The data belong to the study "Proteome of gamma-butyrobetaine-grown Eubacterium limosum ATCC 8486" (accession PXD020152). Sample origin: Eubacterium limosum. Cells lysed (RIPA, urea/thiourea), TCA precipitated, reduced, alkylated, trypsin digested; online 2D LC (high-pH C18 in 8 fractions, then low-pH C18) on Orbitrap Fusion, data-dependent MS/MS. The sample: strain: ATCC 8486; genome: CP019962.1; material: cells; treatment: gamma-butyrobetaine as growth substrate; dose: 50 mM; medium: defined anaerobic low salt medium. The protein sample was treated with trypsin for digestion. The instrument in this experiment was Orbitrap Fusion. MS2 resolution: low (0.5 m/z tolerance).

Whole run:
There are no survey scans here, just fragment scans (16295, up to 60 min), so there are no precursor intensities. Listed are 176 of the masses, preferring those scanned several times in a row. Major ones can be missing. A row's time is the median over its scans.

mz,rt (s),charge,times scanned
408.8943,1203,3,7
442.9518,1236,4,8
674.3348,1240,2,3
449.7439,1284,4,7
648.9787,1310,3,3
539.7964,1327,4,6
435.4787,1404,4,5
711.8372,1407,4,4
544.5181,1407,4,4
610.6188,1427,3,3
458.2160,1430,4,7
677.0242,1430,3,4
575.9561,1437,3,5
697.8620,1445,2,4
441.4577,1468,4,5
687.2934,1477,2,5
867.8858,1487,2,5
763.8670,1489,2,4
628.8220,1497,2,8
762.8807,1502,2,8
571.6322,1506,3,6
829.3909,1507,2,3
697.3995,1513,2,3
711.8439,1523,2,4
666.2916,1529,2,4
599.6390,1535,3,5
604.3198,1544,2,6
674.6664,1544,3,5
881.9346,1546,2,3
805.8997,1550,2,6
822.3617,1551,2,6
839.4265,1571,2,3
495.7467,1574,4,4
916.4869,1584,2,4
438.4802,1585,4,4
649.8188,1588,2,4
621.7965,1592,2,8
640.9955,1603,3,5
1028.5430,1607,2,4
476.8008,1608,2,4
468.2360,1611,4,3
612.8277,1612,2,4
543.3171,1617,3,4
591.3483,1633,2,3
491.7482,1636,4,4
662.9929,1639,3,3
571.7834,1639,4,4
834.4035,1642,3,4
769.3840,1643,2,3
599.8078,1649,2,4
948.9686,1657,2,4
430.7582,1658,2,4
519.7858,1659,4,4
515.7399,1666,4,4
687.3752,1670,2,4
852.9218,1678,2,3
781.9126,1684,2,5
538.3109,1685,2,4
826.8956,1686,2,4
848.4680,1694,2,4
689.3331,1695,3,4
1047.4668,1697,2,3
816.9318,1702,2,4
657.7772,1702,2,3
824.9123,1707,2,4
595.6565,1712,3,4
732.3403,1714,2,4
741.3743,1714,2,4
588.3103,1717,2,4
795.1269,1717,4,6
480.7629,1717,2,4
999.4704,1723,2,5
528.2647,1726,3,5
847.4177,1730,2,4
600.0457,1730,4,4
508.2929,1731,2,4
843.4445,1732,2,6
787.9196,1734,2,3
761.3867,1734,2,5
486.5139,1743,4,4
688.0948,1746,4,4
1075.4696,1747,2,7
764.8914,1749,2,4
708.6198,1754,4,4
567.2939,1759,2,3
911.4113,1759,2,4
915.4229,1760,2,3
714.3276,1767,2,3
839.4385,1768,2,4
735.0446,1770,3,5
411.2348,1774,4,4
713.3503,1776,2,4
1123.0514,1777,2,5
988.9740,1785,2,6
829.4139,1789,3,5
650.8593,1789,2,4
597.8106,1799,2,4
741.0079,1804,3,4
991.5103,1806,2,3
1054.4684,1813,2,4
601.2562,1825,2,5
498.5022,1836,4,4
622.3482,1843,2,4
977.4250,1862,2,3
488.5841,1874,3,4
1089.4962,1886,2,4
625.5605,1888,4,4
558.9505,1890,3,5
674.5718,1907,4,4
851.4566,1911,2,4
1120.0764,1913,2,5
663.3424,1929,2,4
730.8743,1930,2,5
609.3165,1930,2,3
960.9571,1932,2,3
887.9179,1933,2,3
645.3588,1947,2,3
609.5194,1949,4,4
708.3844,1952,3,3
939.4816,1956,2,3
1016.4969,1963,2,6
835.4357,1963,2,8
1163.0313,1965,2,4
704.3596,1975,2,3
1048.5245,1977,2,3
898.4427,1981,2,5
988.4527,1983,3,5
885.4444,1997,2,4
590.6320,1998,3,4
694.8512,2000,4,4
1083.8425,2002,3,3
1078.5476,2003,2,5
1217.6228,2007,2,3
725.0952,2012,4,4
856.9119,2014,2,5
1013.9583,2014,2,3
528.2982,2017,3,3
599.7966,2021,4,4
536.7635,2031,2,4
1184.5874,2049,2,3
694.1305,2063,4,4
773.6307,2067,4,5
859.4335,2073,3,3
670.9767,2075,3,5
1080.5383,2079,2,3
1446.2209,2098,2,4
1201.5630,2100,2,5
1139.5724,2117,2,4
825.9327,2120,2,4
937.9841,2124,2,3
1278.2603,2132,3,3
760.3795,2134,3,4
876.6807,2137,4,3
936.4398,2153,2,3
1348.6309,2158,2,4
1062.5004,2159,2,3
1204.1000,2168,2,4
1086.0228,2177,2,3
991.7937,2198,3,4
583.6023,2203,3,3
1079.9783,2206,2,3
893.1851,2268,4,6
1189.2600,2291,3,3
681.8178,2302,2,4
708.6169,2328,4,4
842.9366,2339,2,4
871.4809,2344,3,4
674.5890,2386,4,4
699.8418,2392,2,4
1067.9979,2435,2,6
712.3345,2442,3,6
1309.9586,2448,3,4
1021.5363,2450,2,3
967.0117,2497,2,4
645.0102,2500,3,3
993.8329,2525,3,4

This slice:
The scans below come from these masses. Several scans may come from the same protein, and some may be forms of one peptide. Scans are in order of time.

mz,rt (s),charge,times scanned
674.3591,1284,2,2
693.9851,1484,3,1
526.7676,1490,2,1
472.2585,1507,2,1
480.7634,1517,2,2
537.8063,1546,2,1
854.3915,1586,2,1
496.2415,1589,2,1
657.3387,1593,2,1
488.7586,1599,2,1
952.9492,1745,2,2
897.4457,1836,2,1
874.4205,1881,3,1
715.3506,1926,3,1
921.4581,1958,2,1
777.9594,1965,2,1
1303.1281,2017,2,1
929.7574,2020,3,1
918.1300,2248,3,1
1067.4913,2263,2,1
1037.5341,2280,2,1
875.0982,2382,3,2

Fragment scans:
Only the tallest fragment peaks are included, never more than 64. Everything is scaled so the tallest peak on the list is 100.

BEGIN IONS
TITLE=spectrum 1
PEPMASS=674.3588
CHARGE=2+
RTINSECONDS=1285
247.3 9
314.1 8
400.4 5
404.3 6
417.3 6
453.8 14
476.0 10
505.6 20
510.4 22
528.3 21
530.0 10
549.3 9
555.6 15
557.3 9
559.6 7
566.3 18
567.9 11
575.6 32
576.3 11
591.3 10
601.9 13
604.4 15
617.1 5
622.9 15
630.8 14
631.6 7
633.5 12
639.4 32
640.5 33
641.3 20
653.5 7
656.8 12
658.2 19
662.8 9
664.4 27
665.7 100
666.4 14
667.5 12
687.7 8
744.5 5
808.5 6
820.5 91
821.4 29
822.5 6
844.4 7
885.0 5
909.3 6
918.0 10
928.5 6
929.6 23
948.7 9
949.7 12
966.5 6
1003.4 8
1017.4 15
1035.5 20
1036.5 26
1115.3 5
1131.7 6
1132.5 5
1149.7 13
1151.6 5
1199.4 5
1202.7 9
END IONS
Peak assignments: nothing assigned
ID: none found

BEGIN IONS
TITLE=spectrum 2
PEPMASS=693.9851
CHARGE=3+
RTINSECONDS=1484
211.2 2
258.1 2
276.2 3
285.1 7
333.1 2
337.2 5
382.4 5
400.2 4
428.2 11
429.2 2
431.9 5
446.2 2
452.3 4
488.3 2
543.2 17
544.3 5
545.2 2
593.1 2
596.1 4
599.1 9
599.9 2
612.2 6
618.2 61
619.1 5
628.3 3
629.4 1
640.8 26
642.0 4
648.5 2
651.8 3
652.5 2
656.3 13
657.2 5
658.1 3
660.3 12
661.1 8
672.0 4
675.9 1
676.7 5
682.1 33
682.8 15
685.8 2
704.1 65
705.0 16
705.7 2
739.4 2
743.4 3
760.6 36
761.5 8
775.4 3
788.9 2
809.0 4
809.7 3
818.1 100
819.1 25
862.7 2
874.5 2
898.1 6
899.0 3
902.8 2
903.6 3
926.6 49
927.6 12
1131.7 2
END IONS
Peak assignments:
mz,ion
276.2,y2
382.4,y6++
431.9,y7++
596.1,y10++
660.3,y11++
704.1,y12++
760.6,y13++
818.1,y14++
898.1,y15++
599.1,y15+++
926.6,y16++
618.2,y16+++
902.8,b16++
428.2,b4-H2O
543.2,b5-H2O
656.3,b6-H2O
743.4,b7-H2O
429.2,b4-H2O 13C
544.3,b5-H2O 13C
657.2,b6-H2O 13C
ID: EVGC(cam)DLSENTIVDEKDEK
Estimated confidence: 0.99
Other contenders: none
From: Phosphate butyryltransferase (B2M23_11875, A0AAC9QV64)

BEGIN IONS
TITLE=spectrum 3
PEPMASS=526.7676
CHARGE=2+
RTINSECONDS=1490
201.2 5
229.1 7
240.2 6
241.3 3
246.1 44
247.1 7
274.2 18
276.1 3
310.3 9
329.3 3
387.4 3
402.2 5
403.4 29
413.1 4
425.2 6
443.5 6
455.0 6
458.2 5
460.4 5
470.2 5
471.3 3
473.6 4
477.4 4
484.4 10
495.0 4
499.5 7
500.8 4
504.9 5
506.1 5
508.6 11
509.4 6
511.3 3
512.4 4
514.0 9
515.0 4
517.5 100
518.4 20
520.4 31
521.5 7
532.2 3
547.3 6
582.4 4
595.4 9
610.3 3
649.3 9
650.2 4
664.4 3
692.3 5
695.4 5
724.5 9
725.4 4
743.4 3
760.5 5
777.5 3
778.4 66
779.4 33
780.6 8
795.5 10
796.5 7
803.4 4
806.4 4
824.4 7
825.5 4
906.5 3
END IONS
Peak assignments:
mz,ion
310.3,y2
595.4,y5
724.5,y6
795.5,y7
329.3,b4
743.4,b8
906.5,b9
777.5,y7-H2O
778.4,y7-NH3
240.2,b3-H2O
610.3,b7-H2O
517.5,p-H2O++
779.4,y7-NH3 13C
ID: GSIAEGIDYK
Estimated confidence: 0.95
Other contenders: none
From: histidine kinase (B2M23_15585, A0AAC9QWB8)

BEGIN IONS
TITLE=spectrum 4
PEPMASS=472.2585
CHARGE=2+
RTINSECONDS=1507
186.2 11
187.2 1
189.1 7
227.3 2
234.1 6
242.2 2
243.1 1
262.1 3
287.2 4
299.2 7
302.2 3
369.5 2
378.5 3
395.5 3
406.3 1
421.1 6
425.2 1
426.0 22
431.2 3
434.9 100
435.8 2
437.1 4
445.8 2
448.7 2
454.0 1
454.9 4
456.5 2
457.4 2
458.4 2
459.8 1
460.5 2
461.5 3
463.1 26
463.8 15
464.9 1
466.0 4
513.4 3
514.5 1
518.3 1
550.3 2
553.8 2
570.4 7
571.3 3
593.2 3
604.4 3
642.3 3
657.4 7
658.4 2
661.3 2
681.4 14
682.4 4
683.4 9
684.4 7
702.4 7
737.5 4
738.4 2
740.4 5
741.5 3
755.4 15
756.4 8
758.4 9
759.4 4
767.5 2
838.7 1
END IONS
Peak assignments:
mz,ion
189.1,y2
302.2,y3
431.2,y4
657.4,y6
758.4,y7
186.2,b2
287.2,b3
513.4,b5
642.3,b6
755.4,b7
740.4,y7-H2O
737.5,b7-H2O
426.0,b8-H2O++
434.9,b8++ or y8-H2O++
463.1,p-H2O++
658.4,y6 13C
741.5,y7-H2O 13C
756.4,b7 13C
759.4,y7 13C
ID: GKTPEEILG
Estimated confidence: 0.99
Other contenders: none
From: Small ribosomal subunit protein uS5 (rpsE, A0A0U3F725)

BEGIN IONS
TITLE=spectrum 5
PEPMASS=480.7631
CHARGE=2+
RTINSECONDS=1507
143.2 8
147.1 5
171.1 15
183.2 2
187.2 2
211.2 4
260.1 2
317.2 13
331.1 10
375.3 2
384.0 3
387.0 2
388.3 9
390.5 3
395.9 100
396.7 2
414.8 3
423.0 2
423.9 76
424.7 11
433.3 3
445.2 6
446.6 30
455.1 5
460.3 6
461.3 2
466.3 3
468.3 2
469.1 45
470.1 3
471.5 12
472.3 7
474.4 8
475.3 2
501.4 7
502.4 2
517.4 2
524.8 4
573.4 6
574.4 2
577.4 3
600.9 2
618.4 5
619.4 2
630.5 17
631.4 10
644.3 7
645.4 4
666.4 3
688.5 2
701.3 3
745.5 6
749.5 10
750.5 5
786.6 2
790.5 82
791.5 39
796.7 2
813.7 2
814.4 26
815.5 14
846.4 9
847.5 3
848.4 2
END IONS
Peak assignments:
mz,ion
147.1,y1
260.1,y2
317.2,y3
388.3,y4
501.4,y5
630.5,y6
790.5,y7
395.9,y7++
171.1,b2
331.1,b3
460.3,b4
573.4,b5
644.3,b6
701.3,b7
814.4,b8
143.2,a2
461.3,b4 13C
502.4,y5 13C
574.4,b5 13C
645.4,b6 13C
791.5,y7 13C
815.5,b8 13C
ID: AVC(cam)ELAGIK
Estimated confidence: 0.99
Other contenders: none
From: Small ribosomal subunit protein uS5 (rpsE, A0A0U3F725)

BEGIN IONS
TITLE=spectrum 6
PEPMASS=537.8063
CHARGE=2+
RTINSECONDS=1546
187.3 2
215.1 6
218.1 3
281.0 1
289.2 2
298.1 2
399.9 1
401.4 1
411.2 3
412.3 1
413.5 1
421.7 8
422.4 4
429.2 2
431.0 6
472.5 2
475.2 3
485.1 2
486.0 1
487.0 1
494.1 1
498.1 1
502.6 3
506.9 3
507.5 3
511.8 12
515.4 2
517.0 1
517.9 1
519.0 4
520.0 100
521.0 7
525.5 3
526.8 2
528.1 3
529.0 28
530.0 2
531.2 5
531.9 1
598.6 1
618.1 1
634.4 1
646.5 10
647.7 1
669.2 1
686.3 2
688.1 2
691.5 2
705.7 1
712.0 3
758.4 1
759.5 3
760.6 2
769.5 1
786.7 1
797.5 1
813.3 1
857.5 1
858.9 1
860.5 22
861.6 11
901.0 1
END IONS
Peak assignments:
mz,ion
218.1,y2
289.2,y3
646.5,y6
759.5,y7
860.5,y8
431.0,y8++
215.1,b2
421.7,y8-H2O++
411.2,b4-H2O
187.3,a2
529.0,p-H2O++
412.3,b4-H2O 13C
760.6,y7 13C
861.6,y8 13C
ID: LTTLEEVAAK
Estimated confidence: 0.99
Other contenders: none
From: Small ribosomal subunit protein uS5 (rpsE, A0A0U3F725)

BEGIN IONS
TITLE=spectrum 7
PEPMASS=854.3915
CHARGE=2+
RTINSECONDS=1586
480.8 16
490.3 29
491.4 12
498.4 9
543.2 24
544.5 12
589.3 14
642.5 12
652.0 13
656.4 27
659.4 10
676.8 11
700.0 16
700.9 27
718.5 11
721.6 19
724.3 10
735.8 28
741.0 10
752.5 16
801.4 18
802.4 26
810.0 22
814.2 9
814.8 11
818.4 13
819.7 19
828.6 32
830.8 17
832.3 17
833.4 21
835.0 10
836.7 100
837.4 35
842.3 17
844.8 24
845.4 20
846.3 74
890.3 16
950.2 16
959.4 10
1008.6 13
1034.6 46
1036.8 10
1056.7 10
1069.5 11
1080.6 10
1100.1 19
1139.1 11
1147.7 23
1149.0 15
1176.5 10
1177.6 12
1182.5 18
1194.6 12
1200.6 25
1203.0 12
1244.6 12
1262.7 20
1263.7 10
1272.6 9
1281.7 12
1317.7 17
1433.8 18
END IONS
Peak assignments:
mz,ion
490.3,y4
818.4,y7
1034.6,y9
1147.7,y10
1262.7,y11
890.3,b8
1317.7,b12
801.4,y7-NH3
543.2,b5-H2O
656.4,b6-H2O
1200.6,b11-H2O
845.4,p-H2O++
846.3,p-NH3++
491.4,y4 13C
1263.7,y11 13C
ID: EVGC(cam)DLSENTIVDEK
Estimated confidence: 0.90
Other contenders: none
From: Phosphate butyryltransferase (B2M23_11875, A0AAC9QV64)

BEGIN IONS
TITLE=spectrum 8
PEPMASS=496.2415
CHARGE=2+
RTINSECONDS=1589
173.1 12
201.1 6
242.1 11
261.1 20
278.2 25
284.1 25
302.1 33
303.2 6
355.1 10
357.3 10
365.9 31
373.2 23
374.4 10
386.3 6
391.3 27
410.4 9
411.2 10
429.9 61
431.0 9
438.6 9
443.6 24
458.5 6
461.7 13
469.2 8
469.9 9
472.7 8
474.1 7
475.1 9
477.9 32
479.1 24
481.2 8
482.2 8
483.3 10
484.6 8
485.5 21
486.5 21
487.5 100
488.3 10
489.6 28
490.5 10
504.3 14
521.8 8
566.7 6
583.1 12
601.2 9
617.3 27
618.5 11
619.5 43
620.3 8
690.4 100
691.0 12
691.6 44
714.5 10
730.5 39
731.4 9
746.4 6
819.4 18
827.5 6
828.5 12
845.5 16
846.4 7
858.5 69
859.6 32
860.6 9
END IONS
Peak assignments:
mz,ion
278.2,y2
391.3,y3
504.3,y4
619.5,y5
690.4,y6
819.4,y7
410.4,y7++
173.1,b2
302.1,b3
373.2,b4
601.2,b6
714.5,b7
845.5,b8
284.1,b3-H2O
827.5,b8-H2O
487.5,p-H2O++
620.3,y5 13C
846.4,b8 13C
ID: DGEADILMK
Estimated confidence: 0.99
Other contenders: none
From: Phosphate butyryltransferase (B2M23_11875, A0AAC9QV64)

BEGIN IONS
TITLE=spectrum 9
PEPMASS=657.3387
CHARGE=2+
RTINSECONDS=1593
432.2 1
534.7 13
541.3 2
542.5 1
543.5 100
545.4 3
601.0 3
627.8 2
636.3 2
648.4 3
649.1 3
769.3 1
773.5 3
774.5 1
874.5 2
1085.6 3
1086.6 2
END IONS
Peak assignments:
mz,ion
432.2,y3
545.4,y4
773.5,y6
1085.6,y9
543.5,y9++
601.0,y10++
541.3,b5
769.3,b7
534.7,y9-H2O++
636.3,b6-H2O
648.4,p-H2O++
649.1,p-NH3++
774.5,y6 13C
1086.6,y9 13C
ID: IDPNTLDLQER
Estimated confidence: 0.99
Other contenders: none
From: Small ribosomal subunit protein uS5 (rpsE, A0A0U3F725)

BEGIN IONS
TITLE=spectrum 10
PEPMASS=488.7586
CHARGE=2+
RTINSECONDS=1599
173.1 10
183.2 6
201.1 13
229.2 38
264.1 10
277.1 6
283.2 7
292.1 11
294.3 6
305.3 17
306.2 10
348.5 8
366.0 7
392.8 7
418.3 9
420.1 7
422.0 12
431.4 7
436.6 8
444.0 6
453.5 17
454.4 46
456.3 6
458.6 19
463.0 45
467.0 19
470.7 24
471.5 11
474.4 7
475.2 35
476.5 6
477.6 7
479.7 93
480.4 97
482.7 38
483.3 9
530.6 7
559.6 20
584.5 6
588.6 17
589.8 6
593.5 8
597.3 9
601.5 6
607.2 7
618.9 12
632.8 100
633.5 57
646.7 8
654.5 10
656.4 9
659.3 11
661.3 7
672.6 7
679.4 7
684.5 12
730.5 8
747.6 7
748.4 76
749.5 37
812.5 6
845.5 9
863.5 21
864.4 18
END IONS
Peak assignments:
mz,ion
305.3,y3
418.3,y4
475.2,y5
748.4,y7
863.5,y8
229.2,b2
672.6,b6
730.5,y7-H2O
845.5,y8-H2O
654.5,b6-H2O
812.5,b8-H2O
201.1,a2
474.4,a4
479.7,p-H2O++
749.5,y7 13C
ID: IDSWGIGTK
Estimated confidence: 0.99
Other contenders: none
From: Nicotinate phosphoribosyltransferase (B2M23_05935, A0AAC9QT03)

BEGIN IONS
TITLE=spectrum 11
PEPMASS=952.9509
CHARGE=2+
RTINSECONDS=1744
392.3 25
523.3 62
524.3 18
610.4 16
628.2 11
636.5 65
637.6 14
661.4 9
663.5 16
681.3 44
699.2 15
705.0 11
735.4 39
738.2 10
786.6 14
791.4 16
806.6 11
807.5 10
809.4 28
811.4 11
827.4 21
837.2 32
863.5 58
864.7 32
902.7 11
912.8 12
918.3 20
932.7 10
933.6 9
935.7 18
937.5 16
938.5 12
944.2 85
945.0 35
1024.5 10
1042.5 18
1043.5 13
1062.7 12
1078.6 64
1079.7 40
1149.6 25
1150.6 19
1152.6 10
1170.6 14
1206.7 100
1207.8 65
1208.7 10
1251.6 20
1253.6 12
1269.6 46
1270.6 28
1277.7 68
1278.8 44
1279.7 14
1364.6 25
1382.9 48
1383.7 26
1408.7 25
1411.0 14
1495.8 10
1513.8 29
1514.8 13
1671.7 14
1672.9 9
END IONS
Peak assignments:
mz,ion
392.3,y4
523.3,y5
636.5,y6
735.4,y7
806.6,y8
863.5,y9
1078.6,y11
1149.6,y12
1206.7,y13
1277.7,y14
1408.7,y15
705.0,y15++
786.6,y16++
837.2,y17++
902.7,y18++
628.2,b5
827.4,b8
1042.5,b10
1170.6,b12
1269.6,b13
1513.8,b15
1671.7,b17
610.4,b5-H2O
681.3,b6-H2O
809.4,b8-H2O
937.5,b9-H2O
1024.5,b10-H2O
1152.6,b12-H2O
1251.6,b13-H2O
1364.6,b14-H2O
944.2,p-H2O++
524.3,y5 13C
637.6,y6 13C
864.7,y9 13C
1043.5,b10 13C
1079.7,y11 13C
1150.6,y12 13C
1207.8,y13 13C
1270.6,b13 13C
1278.8,y14 13C
1514.8,b15 13C
ID: TMTYMAGAQSGAVIMGTSK
Estimated confidence: 0.99
Other contenders: none
From: Phosphate butyryltransferase (B2M23_11875, A0AAC9QV64)

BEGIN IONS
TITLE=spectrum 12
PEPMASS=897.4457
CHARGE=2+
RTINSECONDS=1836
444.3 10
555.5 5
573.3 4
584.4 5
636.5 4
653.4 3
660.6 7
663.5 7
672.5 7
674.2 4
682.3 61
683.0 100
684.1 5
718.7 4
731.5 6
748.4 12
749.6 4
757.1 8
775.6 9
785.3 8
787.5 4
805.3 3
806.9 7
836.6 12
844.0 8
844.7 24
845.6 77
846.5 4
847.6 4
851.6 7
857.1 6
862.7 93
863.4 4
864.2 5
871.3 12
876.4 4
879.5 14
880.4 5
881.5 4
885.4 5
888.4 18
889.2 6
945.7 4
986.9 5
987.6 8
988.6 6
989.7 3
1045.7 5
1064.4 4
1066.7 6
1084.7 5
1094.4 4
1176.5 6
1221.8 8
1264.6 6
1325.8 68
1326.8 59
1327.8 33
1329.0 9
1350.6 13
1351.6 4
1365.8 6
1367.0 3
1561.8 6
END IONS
Peak assignments:
mz,ion
444.3,y4
573.3,y5
672.5,y6
1264.6,y11
1365.8,y12
775.6,y14++
805.3,b7
862.7,b8
1221.8,b11
1350.6,b12
555.5,y5-H2O
787.5,b7-H2O
888.4,p-H2O++
1351.6,b12 13C
ID: MILATDC(cam)GM(ox)IVEPSLK
Estimated confidence: 0.99
Other contenders: none
From: Phosphate butyryltransferase (B2M23_11875, A0AAC9QV64)

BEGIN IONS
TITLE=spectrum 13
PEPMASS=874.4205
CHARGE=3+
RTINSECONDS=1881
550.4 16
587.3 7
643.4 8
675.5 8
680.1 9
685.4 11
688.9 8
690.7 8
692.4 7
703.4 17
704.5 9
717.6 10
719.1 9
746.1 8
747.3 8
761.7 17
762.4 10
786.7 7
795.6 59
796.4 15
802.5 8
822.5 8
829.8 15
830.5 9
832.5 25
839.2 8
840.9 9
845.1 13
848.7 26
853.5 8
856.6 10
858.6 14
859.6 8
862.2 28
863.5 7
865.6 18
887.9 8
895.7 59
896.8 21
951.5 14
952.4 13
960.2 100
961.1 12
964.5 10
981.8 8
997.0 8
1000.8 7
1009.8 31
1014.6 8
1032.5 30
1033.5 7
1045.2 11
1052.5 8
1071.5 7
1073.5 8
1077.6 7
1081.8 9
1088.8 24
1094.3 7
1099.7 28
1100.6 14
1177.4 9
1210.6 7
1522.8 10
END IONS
Peak assignments:
mz,ion
717.6,y7
830.5,y8
1099.7,y11
550.4,y11++
795.6,y15++
845.1,y16++
895.7,y17++
960.2,y18++
1009.8,y19++
1045.2,y20++
1088.8,y21++
703.4,b7
832.5,b8
1032.5,b10
1522.8,b14
1000.8,y19-H2O++
685.4,b7-H2O
1014.6,b10-H2O
1081.8,b21++ or y11-H2O
704.5,b7 13C
1033.5,b10 13C
1100.6,y11 13C
ID: VSC(cam)VSAVETVNDNM(ox)PDGIDAAILSK
Estimated confidence: 0.90
Other contenders: none
From: Phosphate butyryltransferase (B2M23_11875, A0AAC9QV64)

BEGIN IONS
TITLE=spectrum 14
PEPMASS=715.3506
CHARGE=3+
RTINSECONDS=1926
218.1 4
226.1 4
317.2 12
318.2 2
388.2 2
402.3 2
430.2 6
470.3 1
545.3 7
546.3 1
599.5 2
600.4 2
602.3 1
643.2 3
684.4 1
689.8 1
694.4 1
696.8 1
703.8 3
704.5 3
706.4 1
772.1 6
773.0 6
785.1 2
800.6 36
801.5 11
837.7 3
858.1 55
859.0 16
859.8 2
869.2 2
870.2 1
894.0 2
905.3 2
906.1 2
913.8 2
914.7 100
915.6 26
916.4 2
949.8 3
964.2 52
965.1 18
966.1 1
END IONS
Peak assignments:
mz,ion
772.1,y14++
800.6,y15++
858.1,y16++
914.7,y17++
964.2,y18++
643.2,y18+++
218.1,b2
317.2,b3
430.2,b4
545.3,b5
949.8,b18++
546.3,b5 13C
ID: GC(cam)VIDGPLSMDLSISEHSVK
Estimated confidence: 0.90
Other contenders: none
From: Phosphate butyryltransferase (B2M23_11875, A0AAC9QV64)

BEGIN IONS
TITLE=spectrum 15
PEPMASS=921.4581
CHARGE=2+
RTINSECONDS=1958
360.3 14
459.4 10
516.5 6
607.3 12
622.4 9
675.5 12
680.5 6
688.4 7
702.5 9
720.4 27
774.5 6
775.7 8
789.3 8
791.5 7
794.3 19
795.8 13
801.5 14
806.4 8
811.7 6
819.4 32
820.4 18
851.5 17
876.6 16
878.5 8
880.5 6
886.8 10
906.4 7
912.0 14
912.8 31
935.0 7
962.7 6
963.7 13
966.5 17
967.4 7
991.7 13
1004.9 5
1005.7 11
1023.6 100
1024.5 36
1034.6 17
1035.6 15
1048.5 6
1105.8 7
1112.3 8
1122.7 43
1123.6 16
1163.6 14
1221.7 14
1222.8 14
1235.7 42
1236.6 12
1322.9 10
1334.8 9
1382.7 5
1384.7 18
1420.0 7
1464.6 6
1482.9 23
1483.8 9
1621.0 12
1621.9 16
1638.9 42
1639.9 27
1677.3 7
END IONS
Peak assignments:
mz,ion
360.3,y4
459.4,y5
622.4,y6
851.5,y9
966.5,y10
1023.6,y11
1122.7,y12
1235.7,y13
1334.8,y14
607.3,b5
720.4,b6
819.4,b7
876.6,b8
991.7,b9
1048.5,b10
1163.6,b11
1482.9,b14
1638.9,b16
702.5,b6-H2O
801.5,b7-H2O
1464.6,b14-H2O
1621.9,b16-NH3
791.5,a7
912.8,p-H2O++
820.4,b7 13C
967.4,y10 13C
1024.5,y11 13C
1123.6,y12 13C
1236.6,y13 13C
1483.8,b14 13C
1639.9,b16 13C
ID: FSC(cam)LVIVGDGN(deam)GYVGVGK
Estimated confidence: 0.95
Other contenders: none
From: Small ribosomal subunit protein uS5 (rpsE, A0A0U3F725)

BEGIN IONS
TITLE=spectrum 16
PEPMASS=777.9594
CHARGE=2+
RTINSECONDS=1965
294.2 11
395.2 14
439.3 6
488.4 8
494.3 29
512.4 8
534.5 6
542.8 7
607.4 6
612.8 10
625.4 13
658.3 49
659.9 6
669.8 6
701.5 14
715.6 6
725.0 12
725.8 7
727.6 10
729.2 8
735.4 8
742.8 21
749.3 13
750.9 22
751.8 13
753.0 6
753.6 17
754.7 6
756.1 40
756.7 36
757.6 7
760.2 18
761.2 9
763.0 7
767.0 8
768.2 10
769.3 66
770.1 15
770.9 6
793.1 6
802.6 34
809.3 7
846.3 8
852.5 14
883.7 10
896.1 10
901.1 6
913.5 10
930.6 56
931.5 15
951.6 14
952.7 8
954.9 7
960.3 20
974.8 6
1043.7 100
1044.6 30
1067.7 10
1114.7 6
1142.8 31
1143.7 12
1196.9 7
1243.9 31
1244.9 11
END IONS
Peak assignments:
mz,ion
488.4,y4
701.5,y6
802.6,y7
930.6,y8
1043.7,y9
1142.8,y10
1243.9,y11
727.6,y13++
512.4,b5
625.4,b6
753.6,b7
1067.7,b10
1196.9,b11
913.5,y8-NH3
294.2,b3-H2O
395.2,b4-H2O
494.3,b5-H2O
607.4,b6-H2O
735.4,b7-H2O
951.6,b9-NH3
769.3,p-H2O++
754.7,b7 13C
931.5,y8 13C
952.7,b9-NH3 13C
1044.6,y9 13C
1143.7,y10 13C
1244.9,y11 13C
ID: TPLTVIQTNVEVLK
Estimated confidence: 0.99
Other contenders: none
From: histidine kinase (B2M23_15585, A0AAC9QWB8)

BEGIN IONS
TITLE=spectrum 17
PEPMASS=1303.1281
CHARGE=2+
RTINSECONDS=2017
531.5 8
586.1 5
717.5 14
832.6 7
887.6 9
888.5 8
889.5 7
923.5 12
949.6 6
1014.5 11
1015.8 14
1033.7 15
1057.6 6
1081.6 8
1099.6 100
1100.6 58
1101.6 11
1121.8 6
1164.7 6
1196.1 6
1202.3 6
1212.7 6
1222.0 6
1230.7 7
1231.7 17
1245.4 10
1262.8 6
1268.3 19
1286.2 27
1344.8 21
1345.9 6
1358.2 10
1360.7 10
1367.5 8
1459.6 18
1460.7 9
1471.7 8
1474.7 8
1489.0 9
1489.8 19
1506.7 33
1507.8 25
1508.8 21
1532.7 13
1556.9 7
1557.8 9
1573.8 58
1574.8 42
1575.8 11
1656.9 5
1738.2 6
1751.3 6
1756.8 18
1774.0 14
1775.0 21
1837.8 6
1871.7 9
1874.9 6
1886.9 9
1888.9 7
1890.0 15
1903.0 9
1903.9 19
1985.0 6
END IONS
Against scan 13, this peptide measures about 16.00 Da lighter. Recurring here: scan 13's b8, y7 and y11. Moved by the same mass: that scan's b14 to 1506.7.
Peak assignments:
mz,ion
531.5,y5
717.5,y7
887.6,y9
1099.6,y11
1230.7,y12
1344.8,y13
1459.6,y14
1573.8,y15
1774.0,y17
1903.0,y18
832.6,b8
1506.7,b14
1888.9,b18
1081.6,y11-H2O
1212.7,y12-H2O
1556.9,y15-NH3
1985.0,y19-NH3
1014.5,b10-H2O
1100.6,y11 13C
1345.9,y13 13C
1460.7,y14 13C
1507.8,b14 13C
1574.8,y15 13C
ID: VSC(cam)VSAVETVNDNMPDGIDAAILSK
Estimated confidence: 0.90
Other contenders: none
From: Phosphate butyryltransferase (B2M23_11875, A0AAC9QV64)

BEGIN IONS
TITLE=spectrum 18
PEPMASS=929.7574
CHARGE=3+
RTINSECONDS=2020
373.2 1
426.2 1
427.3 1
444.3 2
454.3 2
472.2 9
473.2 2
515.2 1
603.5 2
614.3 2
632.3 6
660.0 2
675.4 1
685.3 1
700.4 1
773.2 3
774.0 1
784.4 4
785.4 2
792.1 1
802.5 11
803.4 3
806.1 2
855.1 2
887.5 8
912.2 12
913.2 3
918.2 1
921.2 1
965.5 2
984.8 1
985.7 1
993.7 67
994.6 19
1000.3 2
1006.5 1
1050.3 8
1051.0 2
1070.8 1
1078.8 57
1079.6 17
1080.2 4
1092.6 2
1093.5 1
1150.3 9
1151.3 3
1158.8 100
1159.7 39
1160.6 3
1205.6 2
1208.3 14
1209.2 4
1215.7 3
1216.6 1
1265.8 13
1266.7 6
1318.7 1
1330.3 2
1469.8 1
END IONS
Peak assignments:
mz,ion
912.2,y15++
993.7,y16++
1050.3,y17++
1078.8,y18++
1158.8,y19++
1208.3,y20++
806.1,y20+++
1265.8,y21++
887.5,y22+++
472.2,b5
632.3,b6
802.5,b8
784.4,b8-H2O
473.2,b5 13C
785.4,b8-H2O 13C
803.4,b8 13C
ID: GAEDVC(cam)GIYNYNIILSNTDFDHEK
Estimated confidence: 0.99
Other contenders: none
From: LacI family DNA-binding transcriptional regulator (B2M23_15615, A0AAC9QW82)

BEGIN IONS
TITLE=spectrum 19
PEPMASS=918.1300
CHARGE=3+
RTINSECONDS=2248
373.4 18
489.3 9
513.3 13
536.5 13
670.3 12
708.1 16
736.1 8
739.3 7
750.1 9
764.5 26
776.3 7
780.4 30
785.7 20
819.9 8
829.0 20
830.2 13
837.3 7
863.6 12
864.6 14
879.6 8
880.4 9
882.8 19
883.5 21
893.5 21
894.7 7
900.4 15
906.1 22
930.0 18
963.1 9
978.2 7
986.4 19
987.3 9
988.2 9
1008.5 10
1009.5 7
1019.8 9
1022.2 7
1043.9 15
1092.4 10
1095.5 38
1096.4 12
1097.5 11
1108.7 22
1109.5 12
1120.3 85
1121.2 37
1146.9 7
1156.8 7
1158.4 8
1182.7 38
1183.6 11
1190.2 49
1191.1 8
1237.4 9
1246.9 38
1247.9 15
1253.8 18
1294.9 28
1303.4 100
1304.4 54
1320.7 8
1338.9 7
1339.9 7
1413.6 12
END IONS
Peak assignments:
mz,ion
373.4,y3
536.5,y4
780.4,y6
893.5,y7
1008.5,y8
1095.5,y9
1182.7,y10
1253.8,y11
1413.6,y12
670.3,b6
1338.9,b13
750.1,b14++
785.7,b15++
829.0,b16++
930.0,b18++
986.4,b19++
1108.7,b21++
1190.2,b22++
1246.9,b23++
1303.4,b24++
1320.7,b13-H2O
776.3,b15-H2O++
863.6,b17-H2O++
894.7,y7 13C
1009.5,y8 13C
1096.4,y9 13C
1183.6,y10 13C
ID: KLLDEAGLQDAAIC(cam)ASSDLDEYLIK with an M+1 precursor
Estimated confidence: 0.99
Other contenders: none
From: Nicotinate phosphoribosyltransferase (B2M23_05935, A0AAC9QT03)

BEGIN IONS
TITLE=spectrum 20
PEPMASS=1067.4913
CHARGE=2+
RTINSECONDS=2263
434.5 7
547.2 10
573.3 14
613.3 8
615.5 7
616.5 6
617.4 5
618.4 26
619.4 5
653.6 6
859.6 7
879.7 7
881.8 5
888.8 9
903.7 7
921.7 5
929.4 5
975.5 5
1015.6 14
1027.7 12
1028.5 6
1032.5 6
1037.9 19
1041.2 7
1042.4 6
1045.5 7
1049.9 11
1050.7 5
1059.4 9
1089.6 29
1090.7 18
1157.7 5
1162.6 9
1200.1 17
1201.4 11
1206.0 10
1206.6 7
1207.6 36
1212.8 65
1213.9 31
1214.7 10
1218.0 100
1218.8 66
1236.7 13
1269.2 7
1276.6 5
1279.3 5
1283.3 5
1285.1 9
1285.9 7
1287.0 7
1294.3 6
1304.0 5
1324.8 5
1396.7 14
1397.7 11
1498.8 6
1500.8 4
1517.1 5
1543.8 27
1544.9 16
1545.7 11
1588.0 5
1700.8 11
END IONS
Peak assignments:
mz,ion
434.5,y4
547.2,y5
618.4,y6
859.6,y8
1089.6,y10
1236.7,y11
1396.7,y12
1543.8,y13
1045.5,b8
1700.8,b14
573.3,b5-H2O
1498.8,b12-H2O
619.4,y6 13C
1090.7,y10 13C
1397.7,y12 13C
1544.9,y13 13C
ID: EFTNVFC(cam)FN(deam)DQIALGAMR
Estimated confidence: 0.55
Other contenders: EFTNVFC(cam)FNDQ(deam)IALGAMR, probability 0.30
The fragments leave the site open.
From: LacI family DNA-binding transcriptional regulator (B2M23_15615, A0AAC9QW82)

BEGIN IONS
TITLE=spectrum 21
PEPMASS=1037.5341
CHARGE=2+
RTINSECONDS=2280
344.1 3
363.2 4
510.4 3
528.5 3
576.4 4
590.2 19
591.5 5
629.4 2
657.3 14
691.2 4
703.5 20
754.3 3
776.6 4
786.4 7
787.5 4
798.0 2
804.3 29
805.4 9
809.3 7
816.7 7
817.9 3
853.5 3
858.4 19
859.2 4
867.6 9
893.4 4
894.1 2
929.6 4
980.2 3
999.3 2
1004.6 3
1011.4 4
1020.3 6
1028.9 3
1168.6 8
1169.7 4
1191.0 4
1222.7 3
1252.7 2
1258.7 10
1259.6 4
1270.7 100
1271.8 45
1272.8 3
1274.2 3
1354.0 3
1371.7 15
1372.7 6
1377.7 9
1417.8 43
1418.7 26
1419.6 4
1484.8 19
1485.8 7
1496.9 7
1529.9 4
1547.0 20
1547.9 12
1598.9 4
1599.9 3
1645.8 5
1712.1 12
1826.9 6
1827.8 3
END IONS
Peak assignments:
mz,ion
363.2,y3
590.2,y5
703.5,y6
816.7,y7
929.6,y8
1270.7,y11
1417.8,y12
1547.0,y13
1645.8,y14
528.5,b5
657.3,b6
804.3,b7
1258.7,b11
1371.7,b12
1484.8,b13
1598.9,b14
1712.1,b15
1826.9,b16
1252.7,y11-H2O
1529.9,y13-NH3
510.4,b5-H2O
786.4,b7-H2O
629.4,a6
776.6,a7
787.5,b7-H2O 13C
805.4,b7 13C
1259.6,b11 13C
1271.8,y11 13C
1372.7,b12 13C
1418.7,y12 13C
1485.8,b13 13C
1547.9,y13 13C
1599.9,b14 13C
1827.8,b16 13C
ID: ALDEVEFPDELIINLDTK
Estimated confidence: 0.99
Other contenders: none
From: Phosphatase (B2M23_08335, A0AAC9W315)

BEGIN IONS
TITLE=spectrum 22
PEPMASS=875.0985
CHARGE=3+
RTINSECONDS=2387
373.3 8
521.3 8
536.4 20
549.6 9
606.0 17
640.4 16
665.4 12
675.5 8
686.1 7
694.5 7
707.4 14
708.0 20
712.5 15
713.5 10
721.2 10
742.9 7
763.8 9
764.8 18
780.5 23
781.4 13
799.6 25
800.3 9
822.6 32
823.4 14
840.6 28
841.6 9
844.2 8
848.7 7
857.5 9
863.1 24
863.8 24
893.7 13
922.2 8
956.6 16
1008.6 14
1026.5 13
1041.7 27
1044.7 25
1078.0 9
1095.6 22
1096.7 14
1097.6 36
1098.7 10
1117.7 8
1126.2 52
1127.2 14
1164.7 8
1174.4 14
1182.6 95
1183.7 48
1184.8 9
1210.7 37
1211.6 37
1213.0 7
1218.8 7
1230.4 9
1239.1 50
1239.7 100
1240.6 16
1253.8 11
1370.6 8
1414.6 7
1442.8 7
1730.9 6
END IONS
Peak assignments:
mz,ion
373.3,y3
536.4,y4
665.4,y5
780.5,y6
893.7,y7
1008.6,y8
1095.6,y9
1182.6,y10
1253.8,y11
707.4,y12++
763.8,y13++
956.6,y17++
1041.7,y19++
712.5,b7
840.6,b8
1026.5,b10
1097.6,b11
549.6,b11++
1210.7,b12
606.0,b12++
1370.6,b13
686.1,b13++
764.8,b15++
1730.9,b17
1044.7,b20++
1126.2,b21++
1239.1,b23++
1164.7,y10-H2O
694.5,b7-H2O
822.6,b8-H2O
1230.4,b23-H2O++
799.6,y14++ or b16-H2O++
781.4,y6 13C
823.4,b8-H2O 13C
841.6,b8 13C
1096.7,y9 13C
1098.7,b11 13C
1183.7,y10 13C
ID: LLDEAGLQDAAIC(cam)ASSDLDEYLIK
Estimated confidence: 0.99
Other contenders: none
From: Nicotinate phosphoribosyltransferase (B2M23_05935, A0AAC9QT03)

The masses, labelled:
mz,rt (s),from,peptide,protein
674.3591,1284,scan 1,unknown,-
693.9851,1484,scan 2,EVGC(cam)DLSENTIVDEKDEK,Phosphate butyryltransferase (A0AAC9QV64)
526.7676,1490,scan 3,GSIAEGIDYK,histidine kinase (A0AAC9QWB8)
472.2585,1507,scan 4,GKTPEEILG,rpsE
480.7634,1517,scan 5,AVC(cam)ELAGIK,rpsE
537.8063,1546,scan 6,LTTLEEVAAK,rpsE
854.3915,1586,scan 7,EVGC(cam)DLSENTIVDEK,Phosphate butyryltransferase (A0AAC9QV64)
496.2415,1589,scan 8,DGEADILMK,Phosphate butyryltransferase (A0AAC9QV64)
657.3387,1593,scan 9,IDPNTLDLQER,rpsE
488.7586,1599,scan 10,IDSWGIGTK,Nicotinate phosphoribosyltransferase (A0AAC9QT03)
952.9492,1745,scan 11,TMTYMAGAQSGAVIMGTSK,Phosphate butyryltransferase (A0AAC9QV64)
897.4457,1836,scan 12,MILATDC(cam)GM(ox)IVEPSLK,Phosphate butyryltransferase (A0AAC9QV64)
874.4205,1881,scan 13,VSC(cam)VSAVETVNDNM(ox)PDGIDAAILSK,Phosphate butyryltransferase (A0AAC9QV64)
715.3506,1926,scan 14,GC(cam)VIDGPLSMDLSISEHSVK,Phosphate butyryltransferase (A0AAC9QV64)
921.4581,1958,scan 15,FSC(cam)LVIVGDGN(deam)GYVGVGK,rpsE
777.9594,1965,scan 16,TPLTVIQTNVEVLK,histidine kinase (A0AAC9QWB8)
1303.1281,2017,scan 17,VSC(cam)VSAVETVNDNMPDGIDAAILSK,Phosphate butyryltransferase (A0AAC9QV64)
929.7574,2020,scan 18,GAEDVC(cam)GIYNYNIILSNTDFDHEK,LacI family DNA-binding transcriptional regulator (A0AAC9QW82)
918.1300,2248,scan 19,KLLDEAGLQDAAIC(cam)ASSDLDEYLIK with an M+1 precursor,Nicotinate phosphoribosyltransferase (A0AAC9QT03)
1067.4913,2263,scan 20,EFTNVFC(cam)FN(deam)DQIALGAMR (site uncertain),LacI family DNA-binding transcriptional regulator (A0AAC9QW82)
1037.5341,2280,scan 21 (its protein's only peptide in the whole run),ALDEVEFPDELIINLDTK,Phosphatase (A0AAC9W315) (rests on one peptide)
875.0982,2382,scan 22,LLDEAGLQDAAIC(cam)ASSDLDEYLIK,Nicotinate phosphoribosyltransferase (A0AAC9QT03)

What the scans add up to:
- Scans 2, 7, 8, 11, 12, 13, 14 and 17: 7 peptides of Phosphate butyryltransferase (B2M23_11875, A0AAC9QV64). These scans cover residues 62-79, 91-99, 138-153, 176-200, 209-228 and 257-275 of its 304 residues.
- Scans 3 and 16: 2 peptides of histidine kinase (B2M23_15585, A0AAC9QWB8). These scans cover residues 206-219 and 294-303 of its 418 residues.
- Scans 4, 5, 6, 9 and 15: 5 peptides of Small ribosomal subunit protein uS5 (rpsE, A0A0U3F725). These scans cover residues 6-16, 35-52, 115-123, 149-158 and 160-168 of its 168 residues.
- Scans 10, 19 and 22: 3 peptides of Nicotinate phosphoribosyltransferase (B2M23_05935, A0AAC9QT03). These scans cover residues 279-303 and 312-320 of its 477 residues.
- Scans 18 and 20: 2 peptides of LacI family DNA-binding transcriptional regulator (B2M23_15615, A0AAC9QW82). These scans cover residues 81-104 and 239-256 of its 337 residues.